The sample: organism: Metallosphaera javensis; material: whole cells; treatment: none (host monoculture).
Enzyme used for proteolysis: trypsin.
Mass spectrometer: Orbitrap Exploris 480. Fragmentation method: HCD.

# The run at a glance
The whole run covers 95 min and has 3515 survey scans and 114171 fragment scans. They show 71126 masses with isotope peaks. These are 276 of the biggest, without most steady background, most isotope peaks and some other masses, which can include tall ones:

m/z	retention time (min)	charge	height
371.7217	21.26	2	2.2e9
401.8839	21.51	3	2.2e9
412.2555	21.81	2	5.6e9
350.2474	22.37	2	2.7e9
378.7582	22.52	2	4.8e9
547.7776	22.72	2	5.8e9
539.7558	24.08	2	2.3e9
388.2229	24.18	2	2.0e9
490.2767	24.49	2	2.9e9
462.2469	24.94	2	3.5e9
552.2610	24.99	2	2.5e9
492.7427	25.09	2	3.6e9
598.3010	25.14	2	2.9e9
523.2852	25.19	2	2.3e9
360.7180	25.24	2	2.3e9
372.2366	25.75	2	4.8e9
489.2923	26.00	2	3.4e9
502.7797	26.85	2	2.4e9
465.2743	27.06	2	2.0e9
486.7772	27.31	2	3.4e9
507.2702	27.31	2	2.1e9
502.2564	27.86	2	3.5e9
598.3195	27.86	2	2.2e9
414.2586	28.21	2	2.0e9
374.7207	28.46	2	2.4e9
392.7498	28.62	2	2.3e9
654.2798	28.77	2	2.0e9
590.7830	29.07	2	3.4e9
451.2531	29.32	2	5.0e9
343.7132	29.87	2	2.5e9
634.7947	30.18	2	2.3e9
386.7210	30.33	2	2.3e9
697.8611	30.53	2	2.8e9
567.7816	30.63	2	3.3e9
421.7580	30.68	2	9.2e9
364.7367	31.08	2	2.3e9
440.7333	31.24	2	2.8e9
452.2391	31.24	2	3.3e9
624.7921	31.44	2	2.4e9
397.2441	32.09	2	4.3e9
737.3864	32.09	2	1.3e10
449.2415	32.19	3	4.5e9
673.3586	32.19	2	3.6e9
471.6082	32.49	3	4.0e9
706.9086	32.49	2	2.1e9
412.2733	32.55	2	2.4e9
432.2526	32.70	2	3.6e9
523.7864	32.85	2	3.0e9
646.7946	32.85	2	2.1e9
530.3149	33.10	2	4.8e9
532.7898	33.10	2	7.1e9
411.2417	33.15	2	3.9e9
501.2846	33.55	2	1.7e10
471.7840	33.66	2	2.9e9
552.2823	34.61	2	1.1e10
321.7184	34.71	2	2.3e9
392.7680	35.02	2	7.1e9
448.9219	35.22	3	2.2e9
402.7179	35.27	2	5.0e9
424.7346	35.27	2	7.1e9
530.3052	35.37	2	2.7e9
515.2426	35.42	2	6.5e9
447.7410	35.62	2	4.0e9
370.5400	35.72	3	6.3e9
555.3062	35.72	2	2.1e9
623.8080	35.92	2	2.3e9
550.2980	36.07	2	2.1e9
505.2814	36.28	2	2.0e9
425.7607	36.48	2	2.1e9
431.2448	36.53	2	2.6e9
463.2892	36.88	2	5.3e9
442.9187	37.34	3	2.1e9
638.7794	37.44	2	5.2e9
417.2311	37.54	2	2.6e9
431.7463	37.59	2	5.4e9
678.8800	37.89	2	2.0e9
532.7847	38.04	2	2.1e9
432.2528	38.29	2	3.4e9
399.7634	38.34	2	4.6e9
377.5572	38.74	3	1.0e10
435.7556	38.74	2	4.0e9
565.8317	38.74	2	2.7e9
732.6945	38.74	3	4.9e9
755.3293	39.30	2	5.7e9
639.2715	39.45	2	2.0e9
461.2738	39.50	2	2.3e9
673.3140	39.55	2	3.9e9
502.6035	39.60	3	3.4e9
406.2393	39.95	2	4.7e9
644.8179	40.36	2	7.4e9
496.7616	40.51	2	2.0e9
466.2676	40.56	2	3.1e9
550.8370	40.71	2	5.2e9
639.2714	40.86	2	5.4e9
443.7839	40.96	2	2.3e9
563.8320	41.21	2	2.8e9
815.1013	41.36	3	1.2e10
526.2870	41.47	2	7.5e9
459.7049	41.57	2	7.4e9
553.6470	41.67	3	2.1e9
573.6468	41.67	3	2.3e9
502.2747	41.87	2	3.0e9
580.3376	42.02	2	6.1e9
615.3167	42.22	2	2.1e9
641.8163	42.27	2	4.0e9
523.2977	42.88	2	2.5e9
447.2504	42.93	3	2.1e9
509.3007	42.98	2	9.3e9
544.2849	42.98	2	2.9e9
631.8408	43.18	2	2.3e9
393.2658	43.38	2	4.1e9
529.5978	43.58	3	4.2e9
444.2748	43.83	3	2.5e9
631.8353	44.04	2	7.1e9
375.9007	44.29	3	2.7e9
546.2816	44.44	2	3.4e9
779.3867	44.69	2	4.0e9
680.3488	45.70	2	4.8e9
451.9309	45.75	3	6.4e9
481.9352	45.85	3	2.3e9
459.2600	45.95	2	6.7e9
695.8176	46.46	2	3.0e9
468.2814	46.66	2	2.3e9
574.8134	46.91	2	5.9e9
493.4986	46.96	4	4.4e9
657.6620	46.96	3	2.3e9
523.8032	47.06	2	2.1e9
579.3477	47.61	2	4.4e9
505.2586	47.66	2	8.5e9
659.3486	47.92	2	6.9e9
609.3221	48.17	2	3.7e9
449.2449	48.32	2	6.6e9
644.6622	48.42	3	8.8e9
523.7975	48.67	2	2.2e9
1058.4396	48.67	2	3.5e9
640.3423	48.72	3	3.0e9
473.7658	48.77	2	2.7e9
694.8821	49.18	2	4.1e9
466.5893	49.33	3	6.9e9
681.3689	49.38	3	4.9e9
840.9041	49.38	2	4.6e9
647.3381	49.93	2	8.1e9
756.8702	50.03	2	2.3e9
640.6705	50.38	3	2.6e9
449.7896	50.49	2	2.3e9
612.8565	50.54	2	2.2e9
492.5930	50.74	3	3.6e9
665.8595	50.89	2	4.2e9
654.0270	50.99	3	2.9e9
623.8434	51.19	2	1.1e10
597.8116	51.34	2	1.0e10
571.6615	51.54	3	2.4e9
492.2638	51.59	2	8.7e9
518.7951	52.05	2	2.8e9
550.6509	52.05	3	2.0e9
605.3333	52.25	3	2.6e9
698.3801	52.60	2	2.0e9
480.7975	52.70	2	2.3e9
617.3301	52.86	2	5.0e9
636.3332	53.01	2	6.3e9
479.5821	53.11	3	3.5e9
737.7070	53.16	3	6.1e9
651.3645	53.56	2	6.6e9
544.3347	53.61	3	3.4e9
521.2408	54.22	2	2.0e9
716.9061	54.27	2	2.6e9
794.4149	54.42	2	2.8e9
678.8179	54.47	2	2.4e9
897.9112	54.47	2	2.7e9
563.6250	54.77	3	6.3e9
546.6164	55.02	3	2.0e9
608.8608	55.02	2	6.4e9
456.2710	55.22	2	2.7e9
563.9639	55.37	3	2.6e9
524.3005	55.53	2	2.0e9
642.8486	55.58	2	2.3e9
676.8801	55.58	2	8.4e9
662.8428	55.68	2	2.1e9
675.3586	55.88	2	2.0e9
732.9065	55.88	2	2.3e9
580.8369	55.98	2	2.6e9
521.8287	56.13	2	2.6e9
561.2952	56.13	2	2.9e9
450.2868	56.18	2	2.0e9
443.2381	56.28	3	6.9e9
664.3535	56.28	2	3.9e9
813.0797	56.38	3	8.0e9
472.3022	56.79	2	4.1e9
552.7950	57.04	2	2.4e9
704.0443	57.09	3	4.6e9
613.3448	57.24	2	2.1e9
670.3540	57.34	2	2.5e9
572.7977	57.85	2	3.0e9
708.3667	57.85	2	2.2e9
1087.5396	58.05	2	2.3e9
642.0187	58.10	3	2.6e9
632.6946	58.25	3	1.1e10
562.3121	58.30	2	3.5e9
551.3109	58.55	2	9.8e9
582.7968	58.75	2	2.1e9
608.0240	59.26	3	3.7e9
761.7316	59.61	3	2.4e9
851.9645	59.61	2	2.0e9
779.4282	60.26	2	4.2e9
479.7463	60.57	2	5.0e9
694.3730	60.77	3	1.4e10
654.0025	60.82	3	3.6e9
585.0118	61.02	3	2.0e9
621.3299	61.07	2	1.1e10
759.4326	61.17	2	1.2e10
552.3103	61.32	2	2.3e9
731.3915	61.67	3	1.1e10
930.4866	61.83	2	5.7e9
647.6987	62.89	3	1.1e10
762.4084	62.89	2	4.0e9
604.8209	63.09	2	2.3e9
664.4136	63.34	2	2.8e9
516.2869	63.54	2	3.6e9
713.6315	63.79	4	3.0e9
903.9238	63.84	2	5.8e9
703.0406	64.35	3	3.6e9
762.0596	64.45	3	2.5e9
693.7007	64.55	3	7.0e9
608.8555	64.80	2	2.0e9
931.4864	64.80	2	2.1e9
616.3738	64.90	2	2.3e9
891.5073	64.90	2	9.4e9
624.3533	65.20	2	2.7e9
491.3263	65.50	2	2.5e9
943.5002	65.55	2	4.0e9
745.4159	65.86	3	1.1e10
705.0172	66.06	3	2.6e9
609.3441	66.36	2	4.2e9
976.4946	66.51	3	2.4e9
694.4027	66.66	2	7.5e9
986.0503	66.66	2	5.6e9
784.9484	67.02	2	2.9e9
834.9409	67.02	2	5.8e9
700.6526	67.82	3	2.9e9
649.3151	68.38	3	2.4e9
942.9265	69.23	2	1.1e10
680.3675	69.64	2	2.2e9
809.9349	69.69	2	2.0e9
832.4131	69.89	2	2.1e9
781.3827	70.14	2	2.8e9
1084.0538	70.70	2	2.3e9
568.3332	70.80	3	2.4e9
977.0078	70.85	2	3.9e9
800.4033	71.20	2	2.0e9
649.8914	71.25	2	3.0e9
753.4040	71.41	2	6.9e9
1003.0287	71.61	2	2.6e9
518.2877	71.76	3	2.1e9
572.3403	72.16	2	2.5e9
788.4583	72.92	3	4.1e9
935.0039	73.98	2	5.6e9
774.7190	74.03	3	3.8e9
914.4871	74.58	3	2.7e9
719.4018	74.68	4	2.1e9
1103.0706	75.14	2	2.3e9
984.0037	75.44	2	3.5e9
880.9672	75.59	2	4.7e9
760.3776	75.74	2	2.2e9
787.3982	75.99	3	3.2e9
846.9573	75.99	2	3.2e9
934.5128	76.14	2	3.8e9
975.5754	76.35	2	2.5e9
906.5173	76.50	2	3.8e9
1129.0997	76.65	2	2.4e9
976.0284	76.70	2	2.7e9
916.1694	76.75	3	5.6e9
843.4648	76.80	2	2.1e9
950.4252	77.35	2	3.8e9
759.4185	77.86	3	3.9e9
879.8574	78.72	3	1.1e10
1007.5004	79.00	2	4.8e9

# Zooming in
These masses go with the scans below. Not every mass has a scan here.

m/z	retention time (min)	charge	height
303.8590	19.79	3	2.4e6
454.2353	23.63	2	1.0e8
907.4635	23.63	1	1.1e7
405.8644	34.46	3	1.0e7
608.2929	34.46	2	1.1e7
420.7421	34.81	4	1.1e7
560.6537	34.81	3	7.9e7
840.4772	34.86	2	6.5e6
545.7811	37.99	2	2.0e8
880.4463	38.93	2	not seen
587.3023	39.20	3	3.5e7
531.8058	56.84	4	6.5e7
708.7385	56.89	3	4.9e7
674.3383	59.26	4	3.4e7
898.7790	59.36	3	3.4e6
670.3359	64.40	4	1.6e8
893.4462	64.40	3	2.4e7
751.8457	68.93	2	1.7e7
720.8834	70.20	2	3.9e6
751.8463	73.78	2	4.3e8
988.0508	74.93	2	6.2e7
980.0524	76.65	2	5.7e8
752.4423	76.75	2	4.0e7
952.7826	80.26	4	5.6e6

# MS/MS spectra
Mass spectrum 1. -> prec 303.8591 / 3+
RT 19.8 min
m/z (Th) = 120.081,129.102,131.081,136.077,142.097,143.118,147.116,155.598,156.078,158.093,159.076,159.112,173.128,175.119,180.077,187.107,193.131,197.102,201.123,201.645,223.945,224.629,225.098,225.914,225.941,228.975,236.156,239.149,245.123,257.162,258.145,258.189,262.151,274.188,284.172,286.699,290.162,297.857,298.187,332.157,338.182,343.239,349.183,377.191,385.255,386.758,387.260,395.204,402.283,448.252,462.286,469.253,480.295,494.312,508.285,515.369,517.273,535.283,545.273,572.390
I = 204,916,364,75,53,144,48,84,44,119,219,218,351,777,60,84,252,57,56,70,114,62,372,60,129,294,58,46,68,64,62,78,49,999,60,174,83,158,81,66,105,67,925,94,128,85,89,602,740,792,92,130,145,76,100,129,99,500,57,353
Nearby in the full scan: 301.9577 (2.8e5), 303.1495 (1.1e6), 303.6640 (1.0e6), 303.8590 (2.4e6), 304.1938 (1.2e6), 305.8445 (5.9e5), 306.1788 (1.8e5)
Proposed peptides:
#1 HSLGLKVR (prob. 99%)
Annotation: 158.093 [y1-NH3]; 173.128 [int. SL-CO]; 175.119 [y1]; 193.131 [y3-NH3^2]; 197.102 [a2]; 201.123 [int. SL]; 201.645 [y3^2]; 225.098 [b2]; 257.162 [y2-NH3]; 258.145 [int. SLG]; 258.189 [y4^2]; 274.188 [y2]; 286.699 [y5^2]; 297.857 [p-H2O^3]; 298.187 [p-NH3^3]; 338.182 [b3]; 343.239 [y6^2]; 377.191 [b4-H2O]; 385.255 [y3-NH3]; 386.758 [y7^2]; 395.204 [b4]; 402.283 [y3]; 480.295 [a5]; 508.285 [b5]; 515.369 [y4]; 572.390 [y5]

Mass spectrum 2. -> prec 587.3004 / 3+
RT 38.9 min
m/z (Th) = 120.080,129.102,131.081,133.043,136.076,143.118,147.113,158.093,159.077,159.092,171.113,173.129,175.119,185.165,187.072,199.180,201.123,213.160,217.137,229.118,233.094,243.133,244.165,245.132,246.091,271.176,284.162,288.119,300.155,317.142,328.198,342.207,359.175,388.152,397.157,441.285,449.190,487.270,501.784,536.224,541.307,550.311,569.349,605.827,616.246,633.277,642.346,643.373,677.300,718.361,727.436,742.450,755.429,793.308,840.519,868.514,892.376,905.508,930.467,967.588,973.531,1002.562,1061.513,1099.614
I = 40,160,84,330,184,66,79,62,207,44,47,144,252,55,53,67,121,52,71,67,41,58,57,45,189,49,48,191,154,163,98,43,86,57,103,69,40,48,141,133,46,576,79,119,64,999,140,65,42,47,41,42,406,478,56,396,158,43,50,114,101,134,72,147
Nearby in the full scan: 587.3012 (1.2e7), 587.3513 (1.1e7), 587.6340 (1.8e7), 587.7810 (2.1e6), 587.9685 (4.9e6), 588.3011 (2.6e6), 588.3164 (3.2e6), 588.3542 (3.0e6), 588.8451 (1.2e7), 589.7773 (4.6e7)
Proposed peptides:
#1 KEVVEGLLVC[+57.0215]P[+15.9949]AC[+57.0215]NR (prob. 45%)
Annotation: 133.043 [immonium C(cam)]; 143.118 [int. GL-CO]; 158.093 [y1-NH3]; 159.077 [int. EG-CO]; 171.113 [int. GL]; 175.119 [y1]; 185.165 [int. LV-CO]; 187.072 [int. EG]; 201.123 [int. EV-CO]; 213.160 [int. LV]; 229.118 [int. EV]; 284.162 [b5-H2O^2]; 300.155 [int. EGL]; 317.142 [y5^2]; 397.157 [y6^2]; 449.190 [y3]; 616.246 [y5-NH3]; 633.277 [y5]; 642.346 [b6]; 727.436 [a7]; 755.429 [b7]; 793.308 [y6]; 840.519 [a8]; 868.514 [b8]; 892.376 [y7]; 967.588 [b9]

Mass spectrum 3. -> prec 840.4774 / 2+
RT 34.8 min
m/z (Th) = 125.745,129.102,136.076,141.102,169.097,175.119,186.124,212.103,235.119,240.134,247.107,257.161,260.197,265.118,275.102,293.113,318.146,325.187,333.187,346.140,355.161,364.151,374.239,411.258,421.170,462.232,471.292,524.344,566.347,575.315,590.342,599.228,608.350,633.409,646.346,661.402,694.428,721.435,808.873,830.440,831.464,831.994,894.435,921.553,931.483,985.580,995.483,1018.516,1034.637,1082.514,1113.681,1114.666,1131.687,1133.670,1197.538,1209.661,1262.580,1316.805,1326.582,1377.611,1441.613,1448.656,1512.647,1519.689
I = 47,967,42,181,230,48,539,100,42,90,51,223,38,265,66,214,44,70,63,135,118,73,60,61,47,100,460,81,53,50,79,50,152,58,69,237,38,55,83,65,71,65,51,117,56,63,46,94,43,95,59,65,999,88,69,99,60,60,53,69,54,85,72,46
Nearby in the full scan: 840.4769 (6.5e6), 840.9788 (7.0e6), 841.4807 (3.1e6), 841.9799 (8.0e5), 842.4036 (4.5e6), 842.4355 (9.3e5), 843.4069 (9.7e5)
Proposed peptides:
#1 EYAGKPISLIHPNLK (prob. 99%)
Annotation: 129.102 [y1-H2O]; 136.076 [immonium Y]; 186.124 [int. GK]; 212.103 [int. PN]; 235.119 [int. HP]; 257.161 [int. AGK]; 260.197 [y2]; 265.118 [a2]; 275.102 [b2-H2O]; 293.113 [b2]; 325.187 [int. PNL]; 346.140 [b3-H2O]; 364.151 [b3]; 374.239 [y3]; 411.258 [int. PISL]; 421.170 [b4]; 471.292 [y4]; 524.344 [int. PISLI]; 566.347 [y10^2]; 608.350 [y5]; 661.402 [int. PISLIH]; 694.428 [y13^2]; 721.435 [y6]; 831.464 [p-H2O^2]; 921.553 [y8]; 1034.637 [y9]; 1113.681 [y10-H2O]; 1114.666 [y10-NH3]; 1131.687 [y10]; 1209.661 [b11]; 1316.805 [y12]

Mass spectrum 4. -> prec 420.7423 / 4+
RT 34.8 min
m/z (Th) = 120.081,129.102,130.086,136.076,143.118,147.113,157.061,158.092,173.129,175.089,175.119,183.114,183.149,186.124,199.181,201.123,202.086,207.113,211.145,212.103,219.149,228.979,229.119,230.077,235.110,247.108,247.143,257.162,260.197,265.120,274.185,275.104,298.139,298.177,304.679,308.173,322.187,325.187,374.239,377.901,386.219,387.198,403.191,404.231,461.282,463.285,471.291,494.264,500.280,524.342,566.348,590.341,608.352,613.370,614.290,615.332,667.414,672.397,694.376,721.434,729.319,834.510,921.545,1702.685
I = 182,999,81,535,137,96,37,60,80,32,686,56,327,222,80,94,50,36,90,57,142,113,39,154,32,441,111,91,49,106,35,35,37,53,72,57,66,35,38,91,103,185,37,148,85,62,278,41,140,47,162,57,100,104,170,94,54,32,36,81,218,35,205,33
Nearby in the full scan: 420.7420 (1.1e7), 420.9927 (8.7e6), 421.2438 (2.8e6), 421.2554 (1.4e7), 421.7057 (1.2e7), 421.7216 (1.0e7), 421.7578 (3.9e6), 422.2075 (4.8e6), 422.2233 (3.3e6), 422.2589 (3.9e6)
The same neutral mass as scan 3, at another charge and at about the same time. The peaks in common include scan 3's y2, y3, y4, y5, y6, y8 and y10^2.
Proposed peptides:
#1 EYAGKPISLIHPNLK (prob. 99%)
Annotation: 129.102 [y1-H2O]; 130.086 [y1-NH3]; 136.076 [immonium Y]; 147.113 [y1]; 257.162 [int. AGK]; 260.197 [y2]; 265.120 [a2]; 275.104 [b2-H2O]; 298.177 [int. PIS]; 304.679 [y5^2]; 325.187 [int. PNL]; 374.239 [y3]; 377.901 [y10^3]; 461.282 [y8^2]; 463.285 [y13^3]; 471.291 [y4]; 524.342 [int. PISLI]; 566.348 [y10^2]; 608.352 [y5]; 721.434 [y6]; 921.545 [y8]

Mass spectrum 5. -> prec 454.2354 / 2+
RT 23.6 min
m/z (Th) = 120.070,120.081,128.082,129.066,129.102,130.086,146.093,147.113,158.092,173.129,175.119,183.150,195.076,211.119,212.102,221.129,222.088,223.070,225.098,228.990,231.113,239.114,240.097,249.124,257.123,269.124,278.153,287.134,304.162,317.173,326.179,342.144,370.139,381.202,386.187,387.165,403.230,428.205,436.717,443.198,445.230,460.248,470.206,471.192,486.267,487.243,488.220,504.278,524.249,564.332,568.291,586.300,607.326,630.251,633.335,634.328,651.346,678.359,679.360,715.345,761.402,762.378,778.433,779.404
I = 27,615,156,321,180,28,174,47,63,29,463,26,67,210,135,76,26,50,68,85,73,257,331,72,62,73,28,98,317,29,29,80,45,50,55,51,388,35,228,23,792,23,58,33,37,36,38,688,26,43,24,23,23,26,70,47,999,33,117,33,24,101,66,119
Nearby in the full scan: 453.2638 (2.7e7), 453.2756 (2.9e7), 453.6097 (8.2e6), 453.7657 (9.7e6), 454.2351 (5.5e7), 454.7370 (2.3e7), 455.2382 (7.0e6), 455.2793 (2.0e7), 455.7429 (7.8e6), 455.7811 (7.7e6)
Proposed peptides:
#1 QQFTVER (prob. 99%)
Annotation: 120.081 [immonium F]; 158.092 [y1-NH3]; 175.119 [y1]; 221.129 [int. FT-CO]; 231.113 [int. FT-H2O]; 239.114 [b2-H2O]; 240.097 [b2-NH3]; 249.124 [int. FT]; 257.123 [b2]; 287.134 [y2-NH3]; 304.162 [y2]; 317.173 [y5-H2O^2]; 326.179 [y5^2]; 381.202 [y6-H2O^2]; 387.165 [b3-NH3]; 403.230 [y3]; 445.230 [p-H2O^2]; 486.267 [y4-H2O]; 504.278 [y4]; 586.300 [b5-H2O]; 633.335 [y5-H2O]; 651.346 [y5]; 715.345 [b6-H2O]; 762.378 [y6-NH3]; 779.404 [y6]

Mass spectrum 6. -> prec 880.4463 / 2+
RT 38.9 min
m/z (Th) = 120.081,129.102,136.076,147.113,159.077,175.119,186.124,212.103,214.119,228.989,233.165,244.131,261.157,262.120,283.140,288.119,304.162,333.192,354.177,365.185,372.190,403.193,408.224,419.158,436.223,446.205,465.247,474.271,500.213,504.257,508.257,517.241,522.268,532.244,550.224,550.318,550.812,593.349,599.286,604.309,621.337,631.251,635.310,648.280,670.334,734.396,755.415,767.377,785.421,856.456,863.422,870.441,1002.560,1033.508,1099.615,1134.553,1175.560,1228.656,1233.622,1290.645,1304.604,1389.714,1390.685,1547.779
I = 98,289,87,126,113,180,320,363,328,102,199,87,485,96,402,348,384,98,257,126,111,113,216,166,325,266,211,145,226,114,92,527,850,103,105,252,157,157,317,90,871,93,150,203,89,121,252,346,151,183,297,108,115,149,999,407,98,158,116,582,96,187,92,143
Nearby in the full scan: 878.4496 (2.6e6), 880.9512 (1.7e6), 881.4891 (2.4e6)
Proposed peptides:
#1 KEVVEGLLVC[+57.0215]P[+15.9949]AC[+57.0215]NR (prob. 30%)
Annotation: 175.119 [y1]; 755.415 [b7]; 1175.560 [y10]; 1304.604 [y11]

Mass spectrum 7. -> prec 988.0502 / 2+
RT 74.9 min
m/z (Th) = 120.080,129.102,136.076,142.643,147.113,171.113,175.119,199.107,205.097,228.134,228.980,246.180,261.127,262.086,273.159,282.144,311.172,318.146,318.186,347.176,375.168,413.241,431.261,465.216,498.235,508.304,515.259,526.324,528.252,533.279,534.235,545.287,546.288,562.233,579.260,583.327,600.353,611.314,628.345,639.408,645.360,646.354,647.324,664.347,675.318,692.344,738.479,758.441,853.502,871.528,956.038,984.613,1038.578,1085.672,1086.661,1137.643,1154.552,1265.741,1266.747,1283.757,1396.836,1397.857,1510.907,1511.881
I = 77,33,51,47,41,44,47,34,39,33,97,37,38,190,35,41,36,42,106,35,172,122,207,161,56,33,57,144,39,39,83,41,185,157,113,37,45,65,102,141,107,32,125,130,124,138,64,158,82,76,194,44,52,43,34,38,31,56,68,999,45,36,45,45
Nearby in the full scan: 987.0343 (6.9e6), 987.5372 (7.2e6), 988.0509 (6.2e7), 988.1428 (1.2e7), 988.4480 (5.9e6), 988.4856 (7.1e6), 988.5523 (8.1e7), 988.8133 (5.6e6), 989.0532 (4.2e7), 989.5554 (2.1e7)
Proposed peptides:
#1 FGIM[+15.9949]NIPTTLILVDGQVK (prob. 99%)
Annotation: 120.080 [immonium F]; 129.102 [y1-H2O]; 147.113 [y1]; 171.113 [int. GI]; 199.107 [int. PT]; 205.097 [b2]; 228.134 [int. NI]; 246.180 [y2]; 261.127 [int. IM[+15.9949]]; 262.086 [int. M[+15.9949]N]; 318.146 [int. GIM[+15.9949]]; 318.186 [b3]; 375.168 [int. IM[+15.9949]N]; 413.241 [int. IPTT]; 431.261 [y4]; 465.216 [b4]; 515.259 [b5-CH4SO]; 526.324 [int. PTTLI]; 546.288 [y5]; 562.233 [b5-NH3]; 579.260 [b5]; 628.345 [b6-CH4SO]; 639.408 [int. PTTLIL]; 645.360 [y6]; 664.347 [a6]; 675.318 [b6-NH3]; 692.344 [b6]; 758.441 [y7]; 853.502 [y8-H2O]; 871.528 [y8]; 984.613 [y9]; 1085.672 [y10]; 1265.741 [y12-H2O]; 1266.747 [y12-NH3]; 1283.757 [y12]; 1396.836 [y13]; 1510.907 [y14]

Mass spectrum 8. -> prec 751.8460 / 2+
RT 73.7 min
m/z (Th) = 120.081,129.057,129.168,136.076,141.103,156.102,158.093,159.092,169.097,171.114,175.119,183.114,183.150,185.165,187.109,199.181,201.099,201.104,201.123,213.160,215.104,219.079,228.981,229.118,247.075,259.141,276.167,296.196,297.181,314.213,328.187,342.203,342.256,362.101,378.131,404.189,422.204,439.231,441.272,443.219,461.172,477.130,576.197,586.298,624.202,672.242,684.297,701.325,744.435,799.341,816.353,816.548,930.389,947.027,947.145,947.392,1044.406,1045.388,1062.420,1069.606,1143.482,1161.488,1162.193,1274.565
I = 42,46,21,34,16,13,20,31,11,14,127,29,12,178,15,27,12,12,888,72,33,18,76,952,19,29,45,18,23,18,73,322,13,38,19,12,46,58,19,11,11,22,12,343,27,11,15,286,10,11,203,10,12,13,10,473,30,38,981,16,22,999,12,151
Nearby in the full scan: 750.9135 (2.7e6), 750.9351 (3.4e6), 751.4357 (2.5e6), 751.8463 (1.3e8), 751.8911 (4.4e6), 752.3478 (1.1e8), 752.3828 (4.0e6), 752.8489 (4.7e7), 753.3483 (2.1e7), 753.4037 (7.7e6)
Proposed peptides:
#1 DLIVDM[+15.9949]DEFYAR (prob. 80%)
Annotation: 120.081 [immonium F]; 136.076 [immonium Y]; 158.093 [y1-NH3]; 175.119 [y1]; 185.165 [int. IV-CO]; 187.109 [int. VD-CO]; 201.123 [a2]; 213.160 [int. IV]; 215.104 [int. VD]; 229.118 [b2]; 328.187 [int. IVD]; 342.203 [b3]; 441.272 [b4]; 1044.406 [y8-H2O]; 1045.388 [y8-NH3]; 1062.420 [y8]; 1143.482 [y9-H2O]; 1161.488 [y9]; 1274.565 [y10]

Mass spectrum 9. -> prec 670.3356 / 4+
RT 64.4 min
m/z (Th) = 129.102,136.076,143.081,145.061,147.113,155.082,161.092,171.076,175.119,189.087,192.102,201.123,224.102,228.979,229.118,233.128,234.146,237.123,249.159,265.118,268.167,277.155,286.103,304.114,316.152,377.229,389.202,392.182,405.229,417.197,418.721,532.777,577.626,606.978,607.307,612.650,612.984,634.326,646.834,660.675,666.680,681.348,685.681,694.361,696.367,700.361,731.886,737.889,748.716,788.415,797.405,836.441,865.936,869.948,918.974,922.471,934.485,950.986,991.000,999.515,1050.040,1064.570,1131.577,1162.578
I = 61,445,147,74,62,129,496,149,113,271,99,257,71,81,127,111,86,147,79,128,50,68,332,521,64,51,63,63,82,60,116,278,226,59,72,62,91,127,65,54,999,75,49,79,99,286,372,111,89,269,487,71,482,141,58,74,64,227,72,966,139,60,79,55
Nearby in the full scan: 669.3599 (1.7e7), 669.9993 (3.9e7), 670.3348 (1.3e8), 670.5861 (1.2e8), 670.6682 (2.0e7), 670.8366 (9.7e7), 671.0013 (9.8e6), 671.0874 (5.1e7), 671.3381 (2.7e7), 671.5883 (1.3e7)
Proposed peptides:
#1 TSDLYTPGIHMAVLDLDKET[+27.9949]GFAR (prob. 80%)
Annotation: 136.076 [immonium Y]; 155.082 [int. PG]; 161.092 [a2]; 171.076 [b2-H2O]; 175.119 [y1]; 189.087 [b2]; 201.123 [int. DL-CO]; 229.118 [int. DL]; 237.123 [int. YT-CO]; 249.159 [int. LY-CO]; 265.118 [int. YT]; 268.167 [int. PGI]; 277.155 [int. LY]; 286.103 [b3-H2O]; 304.114 [b3]; 316.152 [int. SDL]; 392.182 [int. DLY]; 405.229 [int. PGIH]; 417.197 [b4]; 418.721 [y7^2]; 532.777 [y9^2]; 577.626 [y15^3]; 607.307 [int. PGIHMA]; 634.326 [y17^3]; 646.834 [y11^2]; 666.680 [y18^3]; 696.367 [y12^2]; 700.361 [y19^3]; 731.886 [y13^2]; 788.415 [y14-H2O^2]; 797.405 [y14^2]; 836.441 [y7]; 865.936 [y15^2]; 922.471 [y16^2]; 950.986 [y17^2]; 991.000 [y18-NH3^2]; 999.515 [y18^2]; 1050.040 [y19^2]; 1131.577 [y20^2]

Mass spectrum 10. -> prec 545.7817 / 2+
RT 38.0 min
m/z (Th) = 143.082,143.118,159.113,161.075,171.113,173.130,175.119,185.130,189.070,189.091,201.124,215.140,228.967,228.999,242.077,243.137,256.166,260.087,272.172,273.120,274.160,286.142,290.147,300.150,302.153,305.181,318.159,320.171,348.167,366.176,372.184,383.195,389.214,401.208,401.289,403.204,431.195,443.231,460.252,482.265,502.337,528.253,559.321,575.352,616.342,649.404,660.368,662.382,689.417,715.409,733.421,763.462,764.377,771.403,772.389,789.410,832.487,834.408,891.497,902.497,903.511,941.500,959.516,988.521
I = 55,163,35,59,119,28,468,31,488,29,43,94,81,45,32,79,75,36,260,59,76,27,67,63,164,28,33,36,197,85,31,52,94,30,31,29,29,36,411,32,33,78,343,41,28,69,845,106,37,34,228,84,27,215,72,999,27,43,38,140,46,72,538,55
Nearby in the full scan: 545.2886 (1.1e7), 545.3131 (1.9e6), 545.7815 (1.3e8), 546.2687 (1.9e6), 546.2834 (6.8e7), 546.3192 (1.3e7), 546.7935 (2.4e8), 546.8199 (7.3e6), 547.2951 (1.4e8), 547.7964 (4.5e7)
Proposed peptides:
#1 MGIETVAVDR (prob. 99%)
Annotation: 143.118 [int. GI-CO]; 161.075 [a2]; 171.113 [int. GI]; 173.130 [int. TV-CO]; 175.119 [y1]; 189.070 [b2]; 201.124 [int. TV]; 273.120 [y2-NH3]; 274.160 [a3]; 286.142 [int. AVD]; 290.147 [y2]; 302.153 [b3]; 372.184 [y3-NH3]; 389.214 [y3]; 403.204 [a4]; 431.195 [b4]; 460.252 [y4]; 559.321 [y5]; 660.368 [y6]; 771.403 [y7-H2O]; 772.389 [y7-NH3]; 789.410 [y7]; 902.497 [y8]; 941.500 [y9-H2O]; 959.516 [y9]

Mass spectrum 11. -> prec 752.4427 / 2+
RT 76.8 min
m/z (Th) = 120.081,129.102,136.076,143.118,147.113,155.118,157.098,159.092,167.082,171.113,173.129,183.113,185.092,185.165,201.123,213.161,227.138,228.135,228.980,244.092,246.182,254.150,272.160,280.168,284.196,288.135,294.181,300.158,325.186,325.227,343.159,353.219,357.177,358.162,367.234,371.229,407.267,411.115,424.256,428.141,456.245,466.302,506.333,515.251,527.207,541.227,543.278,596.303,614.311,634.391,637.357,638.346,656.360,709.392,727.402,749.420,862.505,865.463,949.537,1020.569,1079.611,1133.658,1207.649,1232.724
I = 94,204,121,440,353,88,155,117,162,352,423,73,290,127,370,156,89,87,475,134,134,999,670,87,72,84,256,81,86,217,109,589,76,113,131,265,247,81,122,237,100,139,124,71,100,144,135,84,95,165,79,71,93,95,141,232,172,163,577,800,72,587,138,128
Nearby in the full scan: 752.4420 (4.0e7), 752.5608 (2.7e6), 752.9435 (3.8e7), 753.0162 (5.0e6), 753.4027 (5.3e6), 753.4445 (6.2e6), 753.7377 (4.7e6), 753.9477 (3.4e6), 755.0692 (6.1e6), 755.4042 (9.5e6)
Proposed peptides:
#1 GLTVLASLDQVLFK (prob. 99%)
Annotation: 120.081 [immonium F]; 129.102 [y1-H2O]; 143.118 [a2]; 147.113 [y1]; 171.113 [b2]; 173.129 [int. TV-CO]; 183.113 [int. TV-H2O]; 185.165 [int. VL-CO]; 201.123 [int. TV]; 213.161 [int. VL]; 228.135 [int. QV]; 244.092 [int. DQ]; 254.150 [b3-H2O]; 272.160 [b3]; 284.196 [int. VLA]; 294.181 [y2]; 343.159 [int. DQV]; 353.219 [b4-H2O]; 357.177 [int. LDQ]; 371.229 [b4]; 407.267 [y3]; 456.245 [int. LDQV]; 466.302 [b5-H2O]; 506.333 [y4]; 634.391 [y5]; 749.420 [y6]; 862.505 [y7]; 949.537 [y8]; 1020.569 [y9]; 1079.611 [b11-H2O]; 1133.658 [y10]; 1232.724 [y11]

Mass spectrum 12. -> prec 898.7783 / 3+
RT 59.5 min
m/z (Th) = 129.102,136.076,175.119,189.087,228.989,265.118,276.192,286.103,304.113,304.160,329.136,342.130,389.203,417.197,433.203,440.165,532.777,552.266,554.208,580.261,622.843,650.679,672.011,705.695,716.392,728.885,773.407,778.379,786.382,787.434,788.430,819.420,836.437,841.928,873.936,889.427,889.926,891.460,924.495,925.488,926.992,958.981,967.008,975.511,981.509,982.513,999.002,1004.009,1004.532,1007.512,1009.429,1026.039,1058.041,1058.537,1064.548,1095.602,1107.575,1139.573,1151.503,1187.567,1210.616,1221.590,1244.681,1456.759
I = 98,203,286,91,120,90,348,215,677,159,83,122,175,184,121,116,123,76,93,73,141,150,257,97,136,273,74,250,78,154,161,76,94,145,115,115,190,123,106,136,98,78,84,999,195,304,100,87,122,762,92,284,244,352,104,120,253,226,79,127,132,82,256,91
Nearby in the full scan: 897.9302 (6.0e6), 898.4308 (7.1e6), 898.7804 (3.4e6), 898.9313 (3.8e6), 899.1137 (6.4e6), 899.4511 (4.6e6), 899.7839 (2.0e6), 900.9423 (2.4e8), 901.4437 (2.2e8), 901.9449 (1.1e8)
Proposed peptides:
#1 TSDLYTPGIHM[+15.9949]AVLDLDKET[+27.9949]GFAR (prob. 35%)
Annotation: 136.076 [immonium Y]; 175.119 [y1]; 189.087 [b2]; 286.103 [b3-H2O]; 304.113 [b3]; 389.203 [a4]; 417.197 [b4]; 532.777 [y9^2]; 552.266 [a5]; 580.261 [b5]; 778.379 [b7]; 819.420 [y7-NH3]; 836.437 [y7]; 873.936 [y15^2]; 926.992 [y17-CH4SO^2]; 958.981 [y17^2]; 975.511 [y18-CH4SO^2]; 999.002 [y18-NH3^2]; 1007.512 [y18^2]; 1026.039 [y19-CH4SO^2]; 1058.041 [y19^2]; 1058.537 [b19^2]; 1064.548 [y9]; 1107.575 [y20-CH4SO^2]; 1139.573 [y20^2]; 1187.567 [y21-NH3^2]

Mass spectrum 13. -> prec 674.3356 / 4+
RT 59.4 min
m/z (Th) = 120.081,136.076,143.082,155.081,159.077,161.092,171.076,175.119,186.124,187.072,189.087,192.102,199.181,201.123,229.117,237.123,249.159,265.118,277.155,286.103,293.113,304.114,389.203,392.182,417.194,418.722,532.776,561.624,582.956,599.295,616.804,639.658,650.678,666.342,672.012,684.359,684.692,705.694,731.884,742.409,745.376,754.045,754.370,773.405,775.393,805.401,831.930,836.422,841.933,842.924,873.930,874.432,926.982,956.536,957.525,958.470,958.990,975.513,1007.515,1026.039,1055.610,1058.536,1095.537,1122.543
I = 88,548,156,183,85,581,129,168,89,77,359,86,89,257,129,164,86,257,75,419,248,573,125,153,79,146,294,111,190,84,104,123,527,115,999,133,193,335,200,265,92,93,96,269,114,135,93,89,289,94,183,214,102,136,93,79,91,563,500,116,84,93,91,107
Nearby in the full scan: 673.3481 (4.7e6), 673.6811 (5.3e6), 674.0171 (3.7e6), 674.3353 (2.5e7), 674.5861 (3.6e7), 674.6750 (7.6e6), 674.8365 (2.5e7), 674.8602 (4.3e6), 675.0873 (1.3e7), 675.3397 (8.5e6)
Proposed peptides:
#1 TSDLYTPGIHM[+15.9949]AVLDLDKET[+27.9949]GFAR (prob. 80%)
Annotation: 120.081 [immonium F]; 136.076 [immonium Y]; 155.081 [int. PG]; 159.077 [int. T[+27.9949]G-CO]; 161.092 [a2]; 171.076 [b2-H2O]; 175.119 [y1]; 187.072 [int. T[+27.9949]G]; 189.087 [b2]; 201.123 [int. DL-CO]; 229.117 [int. DL]; 237.123 [int. YT-CO]; 249.159 [int. LY-CO]; 265.118 [int. YT]; 277.155 [int. LY]; 286.103 [b3-H2O]; 304.114 [b3]; 389.203 [a4]; 392.182 [int. DLY]; 417.194 [b4]; 418.722 [y7^2]; 532.776 [y9^2]; 582.956 [y15^3]; 639.658 [y17^3]; 672.012 [y18^3]; 705.694 [y19^3]; 731.884 [y13^2]; 773.405 [y14-CH4SO^2]; 805.401 [y14^2]; 836.422 [y7]; 841.933 [y15-CH4SO^2]; 873.930 [y15^2]; 874.432 [y15^2 isotope]; 926.982 [y17-CH4SO^2]; 958.990 [y17^2]; 975.513 [y18-CH4SO^2]; 1007.515 [y18^2]; 1058.536 [b19^2]

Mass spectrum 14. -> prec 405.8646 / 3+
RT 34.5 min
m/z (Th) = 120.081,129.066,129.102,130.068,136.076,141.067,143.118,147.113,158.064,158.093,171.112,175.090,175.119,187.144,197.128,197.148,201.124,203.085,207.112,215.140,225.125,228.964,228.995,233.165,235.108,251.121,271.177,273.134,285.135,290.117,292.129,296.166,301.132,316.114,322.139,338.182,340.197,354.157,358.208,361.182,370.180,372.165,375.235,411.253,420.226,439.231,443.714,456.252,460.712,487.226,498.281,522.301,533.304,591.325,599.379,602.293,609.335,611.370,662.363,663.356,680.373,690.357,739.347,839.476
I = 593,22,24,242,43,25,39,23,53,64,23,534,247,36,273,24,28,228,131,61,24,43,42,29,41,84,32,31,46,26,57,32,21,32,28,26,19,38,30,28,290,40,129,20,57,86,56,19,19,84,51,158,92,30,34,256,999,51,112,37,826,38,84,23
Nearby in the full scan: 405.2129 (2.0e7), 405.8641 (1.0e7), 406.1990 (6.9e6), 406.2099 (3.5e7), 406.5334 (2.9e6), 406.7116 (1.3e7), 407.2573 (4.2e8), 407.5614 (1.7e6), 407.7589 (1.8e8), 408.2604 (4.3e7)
Proposed peptides:
#1 ELSFHYTYR (prob. 99%)
Annotation: 120.081 [immonium F]; 136.076 [immonium Y]; 158.093 [y1-NH3]; 175.119 [y1]; 215.140 [a2]; 225.125 [b2-H2O]; 338.182 [y2]; 354.157 [int. SFH-H2O]; 370.180 [y5^2]; 372.165 [int. SFH]; 439.231 [y3]; 443.714 [y6^2]; 487.226 [y7^2]; 602.293 [y4]; 739.347 [y5]

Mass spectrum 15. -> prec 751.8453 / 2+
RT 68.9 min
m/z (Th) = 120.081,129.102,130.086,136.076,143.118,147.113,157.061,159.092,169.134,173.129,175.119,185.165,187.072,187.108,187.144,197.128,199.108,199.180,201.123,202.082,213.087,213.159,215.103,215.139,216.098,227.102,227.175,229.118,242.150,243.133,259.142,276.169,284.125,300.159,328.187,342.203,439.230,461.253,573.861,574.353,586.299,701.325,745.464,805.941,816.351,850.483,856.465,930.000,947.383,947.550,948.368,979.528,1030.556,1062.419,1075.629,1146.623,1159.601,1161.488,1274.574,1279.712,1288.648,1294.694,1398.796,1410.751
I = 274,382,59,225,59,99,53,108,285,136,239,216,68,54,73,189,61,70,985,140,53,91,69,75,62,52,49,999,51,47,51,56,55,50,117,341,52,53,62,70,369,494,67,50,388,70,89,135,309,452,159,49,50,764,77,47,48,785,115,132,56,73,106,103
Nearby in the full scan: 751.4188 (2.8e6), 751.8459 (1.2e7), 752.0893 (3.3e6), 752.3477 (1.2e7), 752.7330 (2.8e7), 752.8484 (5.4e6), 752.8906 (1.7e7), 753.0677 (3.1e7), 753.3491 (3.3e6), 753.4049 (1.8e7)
Proposed peptides:
#1 DLIVDM[+15.9949]DEFYAR (prob. 75%)
Annotation: 120.081 [immonium F]; 136.076 [immonium Y]; 175.119 [y1]; 185.165 [int. IV-CO]; 187.108 [int. VD-CO]; 199.180 [int. LI-CO]; 201.123 [a2]; 213.159 [int. IV]; 215.103 [int. VD]; 227.175 [int. LI]; 229.118 [b2]; 328.187 [int. IVD]; 342.203 [b3]; 1062.419 [y8]; 1161.488 [y9]; 1274.574 [y10]

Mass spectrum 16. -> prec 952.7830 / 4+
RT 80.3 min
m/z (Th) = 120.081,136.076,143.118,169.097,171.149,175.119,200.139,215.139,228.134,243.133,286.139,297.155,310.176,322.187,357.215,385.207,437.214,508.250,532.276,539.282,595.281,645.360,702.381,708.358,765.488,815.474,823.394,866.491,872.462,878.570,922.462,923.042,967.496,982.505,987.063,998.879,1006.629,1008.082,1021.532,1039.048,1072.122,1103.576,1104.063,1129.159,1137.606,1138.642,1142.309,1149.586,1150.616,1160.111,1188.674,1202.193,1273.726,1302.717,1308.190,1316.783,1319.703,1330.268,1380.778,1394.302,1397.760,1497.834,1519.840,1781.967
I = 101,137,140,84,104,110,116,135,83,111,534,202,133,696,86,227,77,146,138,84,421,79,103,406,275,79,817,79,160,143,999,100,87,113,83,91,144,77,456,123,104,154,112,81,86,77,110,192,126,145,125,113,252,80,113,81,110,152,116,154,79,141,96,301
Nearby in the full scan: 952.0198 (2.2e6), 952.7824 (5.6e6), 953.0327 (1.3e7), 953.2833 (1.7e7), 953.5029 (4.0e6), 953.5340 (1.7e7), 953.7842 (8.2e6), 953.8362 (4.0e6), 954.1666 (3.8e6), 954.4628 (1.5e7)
Proposed peptides:
#1 ADVVFLGLPHGVSLNYVPK[+14.0157]LLEIGLQVVDLSADFR (prob. 60%)
#2 ADVVFLGLPHGVSLNYVPKLLE[+14.0157]IGLQVVDLSADFR (prob. 20%)
Too few site-determining ions to place the modification firmly.
Annotation (best match): 120.081 [immonium F]; 136.076 [immonium Y]; 175.119 [y1]; 200.139 [int. LN-CO]; 215.139 [int. LE-CO]; 228.134 [int. LN]; 243.133 [int. LE]; 286.139 [b3]; 322.187 [y2]; 357.215 [a4]; 385.207 [b4]; 437.214 [y3]; 508.250 [y4]; 532.276 [b5]; 595.281 [y5]; 645.360 [b6]; 702.381 [b7]; 708.358 [y6]; 815.474 [b8]; 823.394 [y7]; 922.462 [y8]; 1021.532 [y9]; 1149.586 [y10]; 1188.674 [b22^2]; 1273.726 [b24^2]; 1319.703 [y12]; 1330.268 [b25^2]; 1394.302 [b26^2]; 1519.840 [b15]; 1781.967 [b17]

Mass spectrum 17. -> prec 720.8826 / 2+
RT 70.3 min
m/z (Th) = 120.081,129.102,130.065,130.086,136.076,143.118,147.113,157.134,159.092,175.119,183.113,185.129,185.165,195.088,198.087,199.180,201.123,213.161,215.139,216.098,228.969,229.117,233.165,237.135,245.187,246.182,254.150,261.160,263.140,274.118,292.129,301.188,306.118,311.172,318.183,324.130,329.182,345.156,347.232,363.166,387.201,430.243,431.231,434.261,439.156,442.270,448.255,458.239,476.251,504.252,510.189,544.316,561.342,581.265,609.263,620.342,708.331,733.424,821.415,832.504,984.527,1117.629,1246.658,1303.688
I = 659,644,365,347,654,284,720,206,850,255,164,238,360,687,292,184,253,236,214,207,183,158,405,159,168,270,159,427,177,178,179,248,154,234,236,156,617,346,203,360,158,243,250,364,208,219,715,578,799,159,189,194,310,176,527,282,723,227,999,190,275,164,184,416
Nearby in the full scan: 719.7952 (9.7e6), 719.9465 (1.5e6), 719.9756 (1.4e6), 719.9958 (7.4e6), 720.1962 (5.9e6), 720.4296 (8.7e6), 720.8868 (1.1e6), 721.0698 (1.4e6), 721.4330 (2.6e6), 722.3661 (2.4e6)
Proposed peptides:
#1 HGEDAVVLWSTVK (prob. 90%)
Annotation: 129.102 [y1-H2O]; 130.086 [y1-NH3]; 147.113 [y1]; 159.092 [immonium W]; 195.088 [b2]; 246.182 [y2]; 306.118 [b3-H2O]; 324.130 [b3]; 347.232 [y3]; 387.201 [int. LWS]; 434.261 [y4]; 439.156 [b4]; 504.252 [b9^2]; 510.189 [b5]; 581.265 [a6]; 609.263 [b6]; 620.342 [y5]; 708.331 [b7]; 733.424 [y6]; 821.415 [b8]; 1117.629 [y10]; 1246.658 [y11]; 1303.688 [y12]

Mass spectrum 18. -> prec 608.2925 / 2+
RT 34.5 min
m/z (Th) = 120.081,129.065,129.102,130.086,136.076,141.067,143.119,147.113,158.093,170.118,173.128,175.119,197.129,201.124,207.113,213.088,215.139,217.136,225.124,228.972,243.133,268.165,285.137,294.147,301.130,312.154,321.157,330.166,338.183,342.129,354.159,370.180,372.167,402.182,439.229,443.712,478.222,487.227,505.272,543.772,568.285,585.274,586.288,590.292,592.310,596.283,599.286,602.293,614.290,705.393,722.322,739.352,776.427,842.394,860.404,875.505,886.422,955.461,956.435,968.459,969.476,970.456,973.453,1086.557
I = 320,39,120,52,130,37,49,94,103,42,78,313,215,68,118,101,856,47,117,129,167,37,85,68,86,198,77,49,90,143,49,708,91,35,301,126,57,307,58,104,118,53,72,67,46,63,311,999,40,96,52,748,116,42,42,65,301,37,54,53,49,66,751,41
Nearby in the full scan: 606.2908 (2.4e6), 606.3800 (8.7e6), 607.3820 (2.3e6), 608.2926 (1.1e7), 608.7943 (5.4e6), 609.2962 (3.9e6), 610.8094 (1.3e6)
The same neutral mass as scan 14, at another charge and at about the same time. Shared peaks include that scan's y1, y2, y3, y4, y5, y5^2, y6^2 and y7^2.
Proposed peptides:
#1 ELSFHYTYR (prob. 99%)
Annotation: 120.081 [immonium F]; 136.076 [immonium Y]; 158.093 [y1-NH3]; 173.128 [int. LS-CO]; 175.119 [y1]; 201.124 [int. LS]; 215.139 [a2]; 225.124 [b2-H2O]; 243.133 [b2]; 285.137 [int. FH]; 301.130 [int. HY]; 312.154 [b3-H2O]; 321.157 [y2-NH3]; 330.166 [b3]; 338.183 [y2]; 370.180 [y5^2]; 372.167 [int. SFH]; 439.229 [y3]; 443.712 [y6^2]; 478.222 [y7-H2O^2]; 487.227 [y7^2]; 543.772 [y8^2]; 596.283 [b5-H2O]; 599.286 [p-H2O^2]; 602.293 [y4]; 614.290 [b5]; 722.322 [y5-NH3]; 739.352 [y5]; 886.422 [y6]; 956.435 [y7-NH3]; 973.453 [y7]

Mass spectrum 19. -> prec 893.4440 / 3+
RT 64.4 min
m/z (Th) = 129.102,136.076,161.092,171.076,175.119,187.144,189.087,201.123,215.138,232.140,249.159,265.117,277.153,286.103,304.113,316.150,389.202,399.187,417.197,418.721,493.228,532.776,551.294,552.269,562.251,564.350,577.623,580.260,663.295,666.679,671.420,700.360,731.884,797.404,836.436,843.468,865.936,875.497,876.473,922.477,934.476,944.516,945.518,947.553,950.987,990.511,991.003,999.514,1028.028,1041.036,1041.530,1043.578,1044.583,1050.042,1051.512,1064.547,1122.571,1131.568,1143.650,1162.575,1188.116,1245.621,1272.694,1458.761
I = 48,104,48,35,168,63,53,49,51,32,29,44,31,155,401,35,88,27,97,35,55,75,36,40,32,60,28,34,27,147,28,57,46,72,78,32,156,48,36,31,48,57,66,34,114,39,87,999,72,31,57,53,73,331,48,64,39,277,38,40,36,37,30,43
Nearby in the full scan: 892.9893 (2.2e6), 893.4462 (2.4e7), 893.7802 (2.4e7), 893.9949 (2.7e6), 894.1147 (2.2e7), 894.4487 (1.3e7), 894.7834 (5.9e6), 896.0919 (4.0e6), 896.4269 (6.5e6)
Proposed peptides:
#1 TSDLYTPGIHMAVLDLDKET[+27.9949]GFAR (prob. 55%)
Annotation: 136.076 [immonium Y]; 161.092 [a2]; 171.076 [b2-H2O]; 175.119 [y1]; 189.087 [b2]; 249.159 [int. LY-CO]; 265.117 [int. YT]; 277.153 [int. LY]; 286.103 [b3-H2O]; 304.113 [b3]; 316.150 [int. SDL]; 389.202 [a4]; 399.187 [b4-H2O]; 417.197 [b4]; 418.721 [y7^2]; 493.228 [int. DLYT]; 532.776 [y9^2]; 552.269 [a5]; 562.251 [b5-H2O]; 580.260 [b5]; 663.295 [b6-H2O]; 731.884 [y13^2]; 797.404 [y14^2]; 836.436 [y7]; 865.936 [y15^2]; 922.477 [y16^2]; 950.987 [y17^2]; 990.511 [y18-H2O^2]; 991.003 [y18-NH3^2]; 999.514 [y18^2]; 1041.036 [y19-H2O^2]; 1041.530 [b19-H2O^2]; 1050.042 [y19^2]; 1064.547 [y9]; 1122.571 [y20-H2O^2]; 1131.568 [y20^2]; 1188.116 [y21^2]; 1245.621 [y22^2]

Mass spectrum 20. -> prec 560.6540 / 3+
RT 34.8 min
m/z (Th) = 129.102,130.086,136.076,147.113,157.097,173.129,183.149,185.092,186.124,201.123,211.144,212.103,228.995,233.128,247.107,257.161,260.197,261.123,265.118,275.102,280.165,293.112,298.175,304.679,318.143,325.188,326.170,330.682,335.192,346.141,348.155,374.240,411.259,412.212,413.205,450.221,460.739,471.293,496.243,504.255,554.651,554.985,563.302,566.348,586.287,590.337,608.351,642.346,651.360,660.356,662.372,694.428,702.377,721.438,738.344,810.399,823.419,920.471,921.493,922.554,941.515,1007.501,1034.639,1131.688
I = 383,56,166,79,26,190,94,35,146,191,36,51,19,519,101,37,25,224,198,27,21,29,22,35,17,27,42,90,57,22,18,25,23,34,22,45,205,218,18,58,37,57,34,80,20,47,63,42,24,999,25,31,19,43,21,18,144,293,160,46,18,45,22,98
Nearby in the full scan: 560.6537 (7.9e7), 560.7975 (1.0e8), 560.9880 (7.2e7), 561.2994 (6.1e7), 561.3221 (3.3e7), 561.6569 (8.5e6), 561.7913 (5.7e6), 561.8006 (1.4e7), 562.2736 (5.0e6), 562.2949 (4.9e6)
Same neutral mass as scan 4, in a different charge state and at about the same time. The peaks in common include scan 4's y1, y2, y3, y4, y5, y5^2, y6 and y10^2.
Proposed peptides:
#1 EYAGKPISLIHPNLK (prob. 99%)
Annotation: 129.102 [y1-H2O]; 130.086 [y1-NH3]; 136.076 [immonium Y]; 147.113 [y1]; 257.161 [int. AGK]; 260.197 [y2]; 265.118 [a2]; 275.102 [b2-H2O]; 280.165 [int. PIS-H2O]; 293.112 [b2]; 298.175 [int. PIS]; 304.679 [y5^2]; 325.188 [int. PNL]; 346.141 [b3-H2O]; 374.240 [y3]; 411.259 [int. PISL]; 471.293 [y4]; 554.651 [p-H2O^3]; 554.985 [p-H2O^3 isotope]; 566.348 [y10^2]; 608.351 [y5]; 694.428 [y13^2]; 721.438 [y6]; 941.515 [b9-H2O]; 1034.639 [y9]; 1131.688 [y10]

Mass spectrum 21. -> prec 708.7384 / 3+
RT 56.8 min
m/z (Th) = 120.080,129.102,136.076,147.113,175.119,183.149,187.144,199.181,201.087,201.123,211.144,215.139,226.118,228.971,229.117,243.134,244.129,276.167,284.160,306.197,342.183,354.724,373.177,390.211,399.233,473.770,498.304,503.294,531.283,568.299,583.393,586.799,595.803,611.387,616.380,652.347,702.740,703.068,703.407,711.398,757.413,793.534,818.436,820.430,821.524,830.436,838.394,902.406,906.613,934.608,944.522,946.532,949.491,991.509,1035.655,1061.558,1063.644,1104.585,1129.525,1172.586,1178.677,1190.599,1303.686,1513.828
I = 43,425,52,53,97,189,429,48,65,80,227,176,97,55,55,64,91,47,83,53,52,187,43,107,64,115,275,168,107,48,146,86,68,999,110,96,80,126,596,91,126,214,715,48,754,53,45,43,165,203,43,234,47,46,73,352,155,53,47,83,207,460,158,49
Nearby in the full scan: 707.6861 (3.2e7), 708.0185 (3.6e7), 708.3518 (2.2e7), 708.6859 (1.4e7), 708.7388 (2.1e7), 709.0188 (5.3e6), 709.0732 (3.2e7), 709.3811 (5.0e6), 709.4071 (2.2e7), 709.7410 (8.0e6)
Proposed peptides:
#1 RIEVIPLIEDKDSLLNTR (prob. 99%)
Annotation: 175.119 [y1]; 183.149 [int. IP-CO]; 201.123 [int. SL]; 211.144 [int. IP]; 215.139 [int. IE-CO]; 229.117 [int. EV]; 243.134 [int. IE]; 244.129 [int. DK]; 276.167 [y2]; 306.197 [b5^2]; 354.724 [b6^2]; 390.211 [y3]; 399.233 [b3]; 473.770 [y8^2]; 498.304 [b4]; 503.294 [y4]; 531.283 [y9^2]; 568.299 [int. PLIED]; 583.393 [a5]; 586.799 [y10-H2O^2]; 595.803 [y10^2]; 611.387 [b5]; 616.380 [y5]; 652.347 [y11^2]; 702.740 [p-H2O^3]; 703.068 [p-NH3^3]; 703.407 [y6]; 711.398 [b12^2]; 757.413 [y13^2]; 793.534 [a7]; 818.436 [y7]; 821.524 [b7]; 906.613 [a8]; 934.608 [b8]; 946.532 [y8]; 1035.655 [a9]; 1061.558 [y9]; 1063.644 [b9]; 1172.586 [y10-H2O]; 1178.677 [b10]; 1190.599 [y10]; 1303.686 [y11]; 1513.828 [y13]

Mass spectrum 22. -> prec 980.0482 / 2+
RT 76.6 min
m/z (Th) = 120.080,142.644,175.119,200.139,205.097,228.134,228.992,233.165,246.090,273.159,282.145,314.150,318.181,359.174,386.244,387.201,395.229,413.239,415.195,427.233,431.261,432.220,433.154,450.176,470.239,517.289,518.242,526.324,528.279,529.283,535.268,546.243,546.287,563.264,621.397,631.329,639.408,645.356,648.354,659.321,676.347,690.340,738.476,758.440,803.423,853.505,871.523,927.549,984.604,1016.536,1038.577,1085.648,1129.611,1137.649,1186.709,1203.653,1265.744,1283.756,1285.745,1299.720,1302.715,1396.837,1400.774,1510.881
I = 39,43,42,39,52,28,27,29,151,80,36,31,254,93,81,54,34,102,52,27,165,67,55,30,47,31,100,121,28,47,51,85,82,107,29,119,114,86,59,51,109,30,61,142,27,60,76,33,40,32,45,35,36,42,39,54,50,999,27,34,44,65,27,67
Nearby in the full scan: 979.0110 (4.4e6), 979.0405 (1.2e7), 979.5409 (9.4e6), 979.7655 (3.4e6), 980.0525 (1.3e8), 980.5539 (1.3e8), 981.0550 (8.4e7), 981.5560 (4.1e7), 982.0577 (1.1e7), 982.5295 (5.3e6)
Compared with scan 7, this peptide measures about 16.00 Da lighter. Shared peaks include scan 7's y6, y7, y8, y9, y10, y12, y13 and y14. Moved by the same mass: that scan's b5 to 563.264, b6 to 676.347.
Proposed peptides:
#1 FGIMNIPTTLILVDGQVK (prob. 99%)
Annotation: 120.080 [immonium F]; 200.139 [int. NI-CO]; 205.097 [b2]; 228.134 [int. NI]; 246.090 [int. MN]; 318.181 [b3]; 359.174 [int. IMN]; 413.239 [int. IPTT]; 431.261 [y4]; 526.324 [int. PTTLI]; 528.279 [y5-H2O]; 535.268 [a5]; 546.287 [y5]; 563.264 [b5]; 639.408 [int. PTTLIL]; 645.356 [y6]; 648.354 [a6]; 659.321 [b6-NH3]; 676.347 [b6]; 758.440 [y7]; 853.505 [y8-H2O]; 871.523 [y8]; 984.604 [y9]; 1085.648 [y10]; 1186.709 [y11]; 1265.744 [y12-H2O]; 1283.756 [y12]; 1396.837 [y13]; 1510.881 [y14]

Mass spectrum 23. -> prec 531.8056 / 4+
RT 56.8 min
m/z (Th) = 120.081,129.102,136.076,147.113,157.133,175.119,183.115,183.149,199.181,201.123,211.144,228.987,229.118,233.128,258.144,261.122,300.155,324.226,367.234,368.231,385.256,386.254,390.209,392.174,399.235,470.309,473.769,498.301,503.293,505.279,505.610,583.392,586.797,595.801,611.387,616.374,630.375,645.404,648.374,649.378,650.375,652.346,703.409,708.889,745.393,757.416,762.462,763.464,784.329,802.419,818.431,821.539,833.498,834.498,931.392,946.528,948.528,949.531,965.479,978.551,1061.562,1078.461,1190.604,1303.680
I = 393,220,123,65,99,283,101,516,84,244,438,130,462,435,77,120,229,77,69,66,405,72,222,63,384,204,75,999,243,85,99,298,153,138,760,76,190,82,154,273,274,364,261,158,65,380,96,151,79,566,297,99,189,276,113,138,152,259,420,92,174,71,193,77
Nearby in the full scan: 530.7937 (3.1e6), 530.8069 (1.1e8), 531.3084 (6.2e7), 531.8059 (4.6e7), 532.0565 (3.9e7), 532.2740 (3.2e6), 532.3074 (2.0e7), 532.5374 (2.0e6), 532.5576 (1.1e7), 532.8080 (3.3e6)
Same neutral mass as scan 21, at another charge and at about the same time. Recurring here: scan 21's y8, y8^2, y9, y10, y10^2, y11, y11^2 and y13^2.
Proposed peptides:
#1 RIEVIPLIEDKDSLLNTR (prob. 99%)
Annotation: 175.119 [y1]; 324.226 [int. IPL]; 390.209 [y3]; 399.235 [b3]; 470.309 [a4]; 473.769 [y8^2]; 498.301 [b4]; 503.293 [y4]; 505.279 [y13^3]; 505.610 [y13^3 isotope]; 583.392 [a5]; 586.797 [y10-H2O^2]; 595.801 [y10^2]; 611.387 [b5]; 616.374 [y5]; 652.346 [y11^2]; 703.409 [y6]; 708.889 [y12^2]; 757.416 [y13^2]; 818.431 [y7]; 946.528 [y8]; 1061.562 [y9]; 1190.604 [y10]; 1303.680 [y11]

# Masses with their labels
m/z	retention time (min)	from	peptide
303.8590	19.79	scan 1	HSLGLKVR
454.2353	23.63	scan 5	QQFTVER
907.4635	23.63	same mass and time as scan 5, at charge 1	QQFTVER
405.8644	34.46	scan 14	ELSFHYTYR
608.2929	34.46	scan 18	ELSFHYTYR
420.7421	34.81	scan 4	EYAGKPISLIHPNLK
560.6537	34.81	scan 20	EYAGKPISLIHPNLK
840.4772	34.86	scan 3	EYAGKPISLIHPNLK
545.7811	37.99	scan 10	MGIETVAVDR
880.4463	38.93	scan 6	KEVVEGLLVC[+57.0215]P[+15.9949]AC[+57.0215]NR (only a guess)
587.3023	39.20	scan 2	KEVVEGLLVC[+57.0215]P[+15.9949]AC[+57.0215]NR (only a guess)
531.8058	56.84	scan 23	RIEVIPLIEDKDSLLNTR
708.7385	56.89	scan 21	RIEVIPLIEDKDSLLNTR
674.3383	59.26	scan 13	TSDLYTPGIHM[+15.9949]AVLDLDKET[+27.9949]GFAR (uncertain)
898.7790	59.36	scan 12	TSDLYTPGIHM[+15.9949]AVLDLDKET[+27.9949]GFAR (only a guess)
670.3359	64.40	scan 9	TSDLYTPGIHMAVLDLDKET[+27.9949]GFAR (uncertain)
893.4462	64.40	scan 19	TSDLYTPGIHMAVLDLDKET[+27.9949]GFAR (uncertain)
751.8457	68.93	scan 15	DLIVDM[+15.9949]DEFYAR (uncertain)
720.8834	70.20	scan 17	HGEDAVVLWSTVK
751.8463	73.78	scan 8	DLIVDM[+15.9949]DEFYAR (uncertain)
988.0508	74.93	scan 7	FGIM[+15.9949]NIPTTLILVDGQVK
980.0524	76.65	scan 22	FGIMNIPTTLILVDGQVK
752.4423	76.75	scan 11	GLTVLASLDQVLFK
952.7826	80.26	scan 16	ADVVFLGLPHGVSLNYVPK[+14.0157]LLEIGLQVVDLSADFR (site uncertain)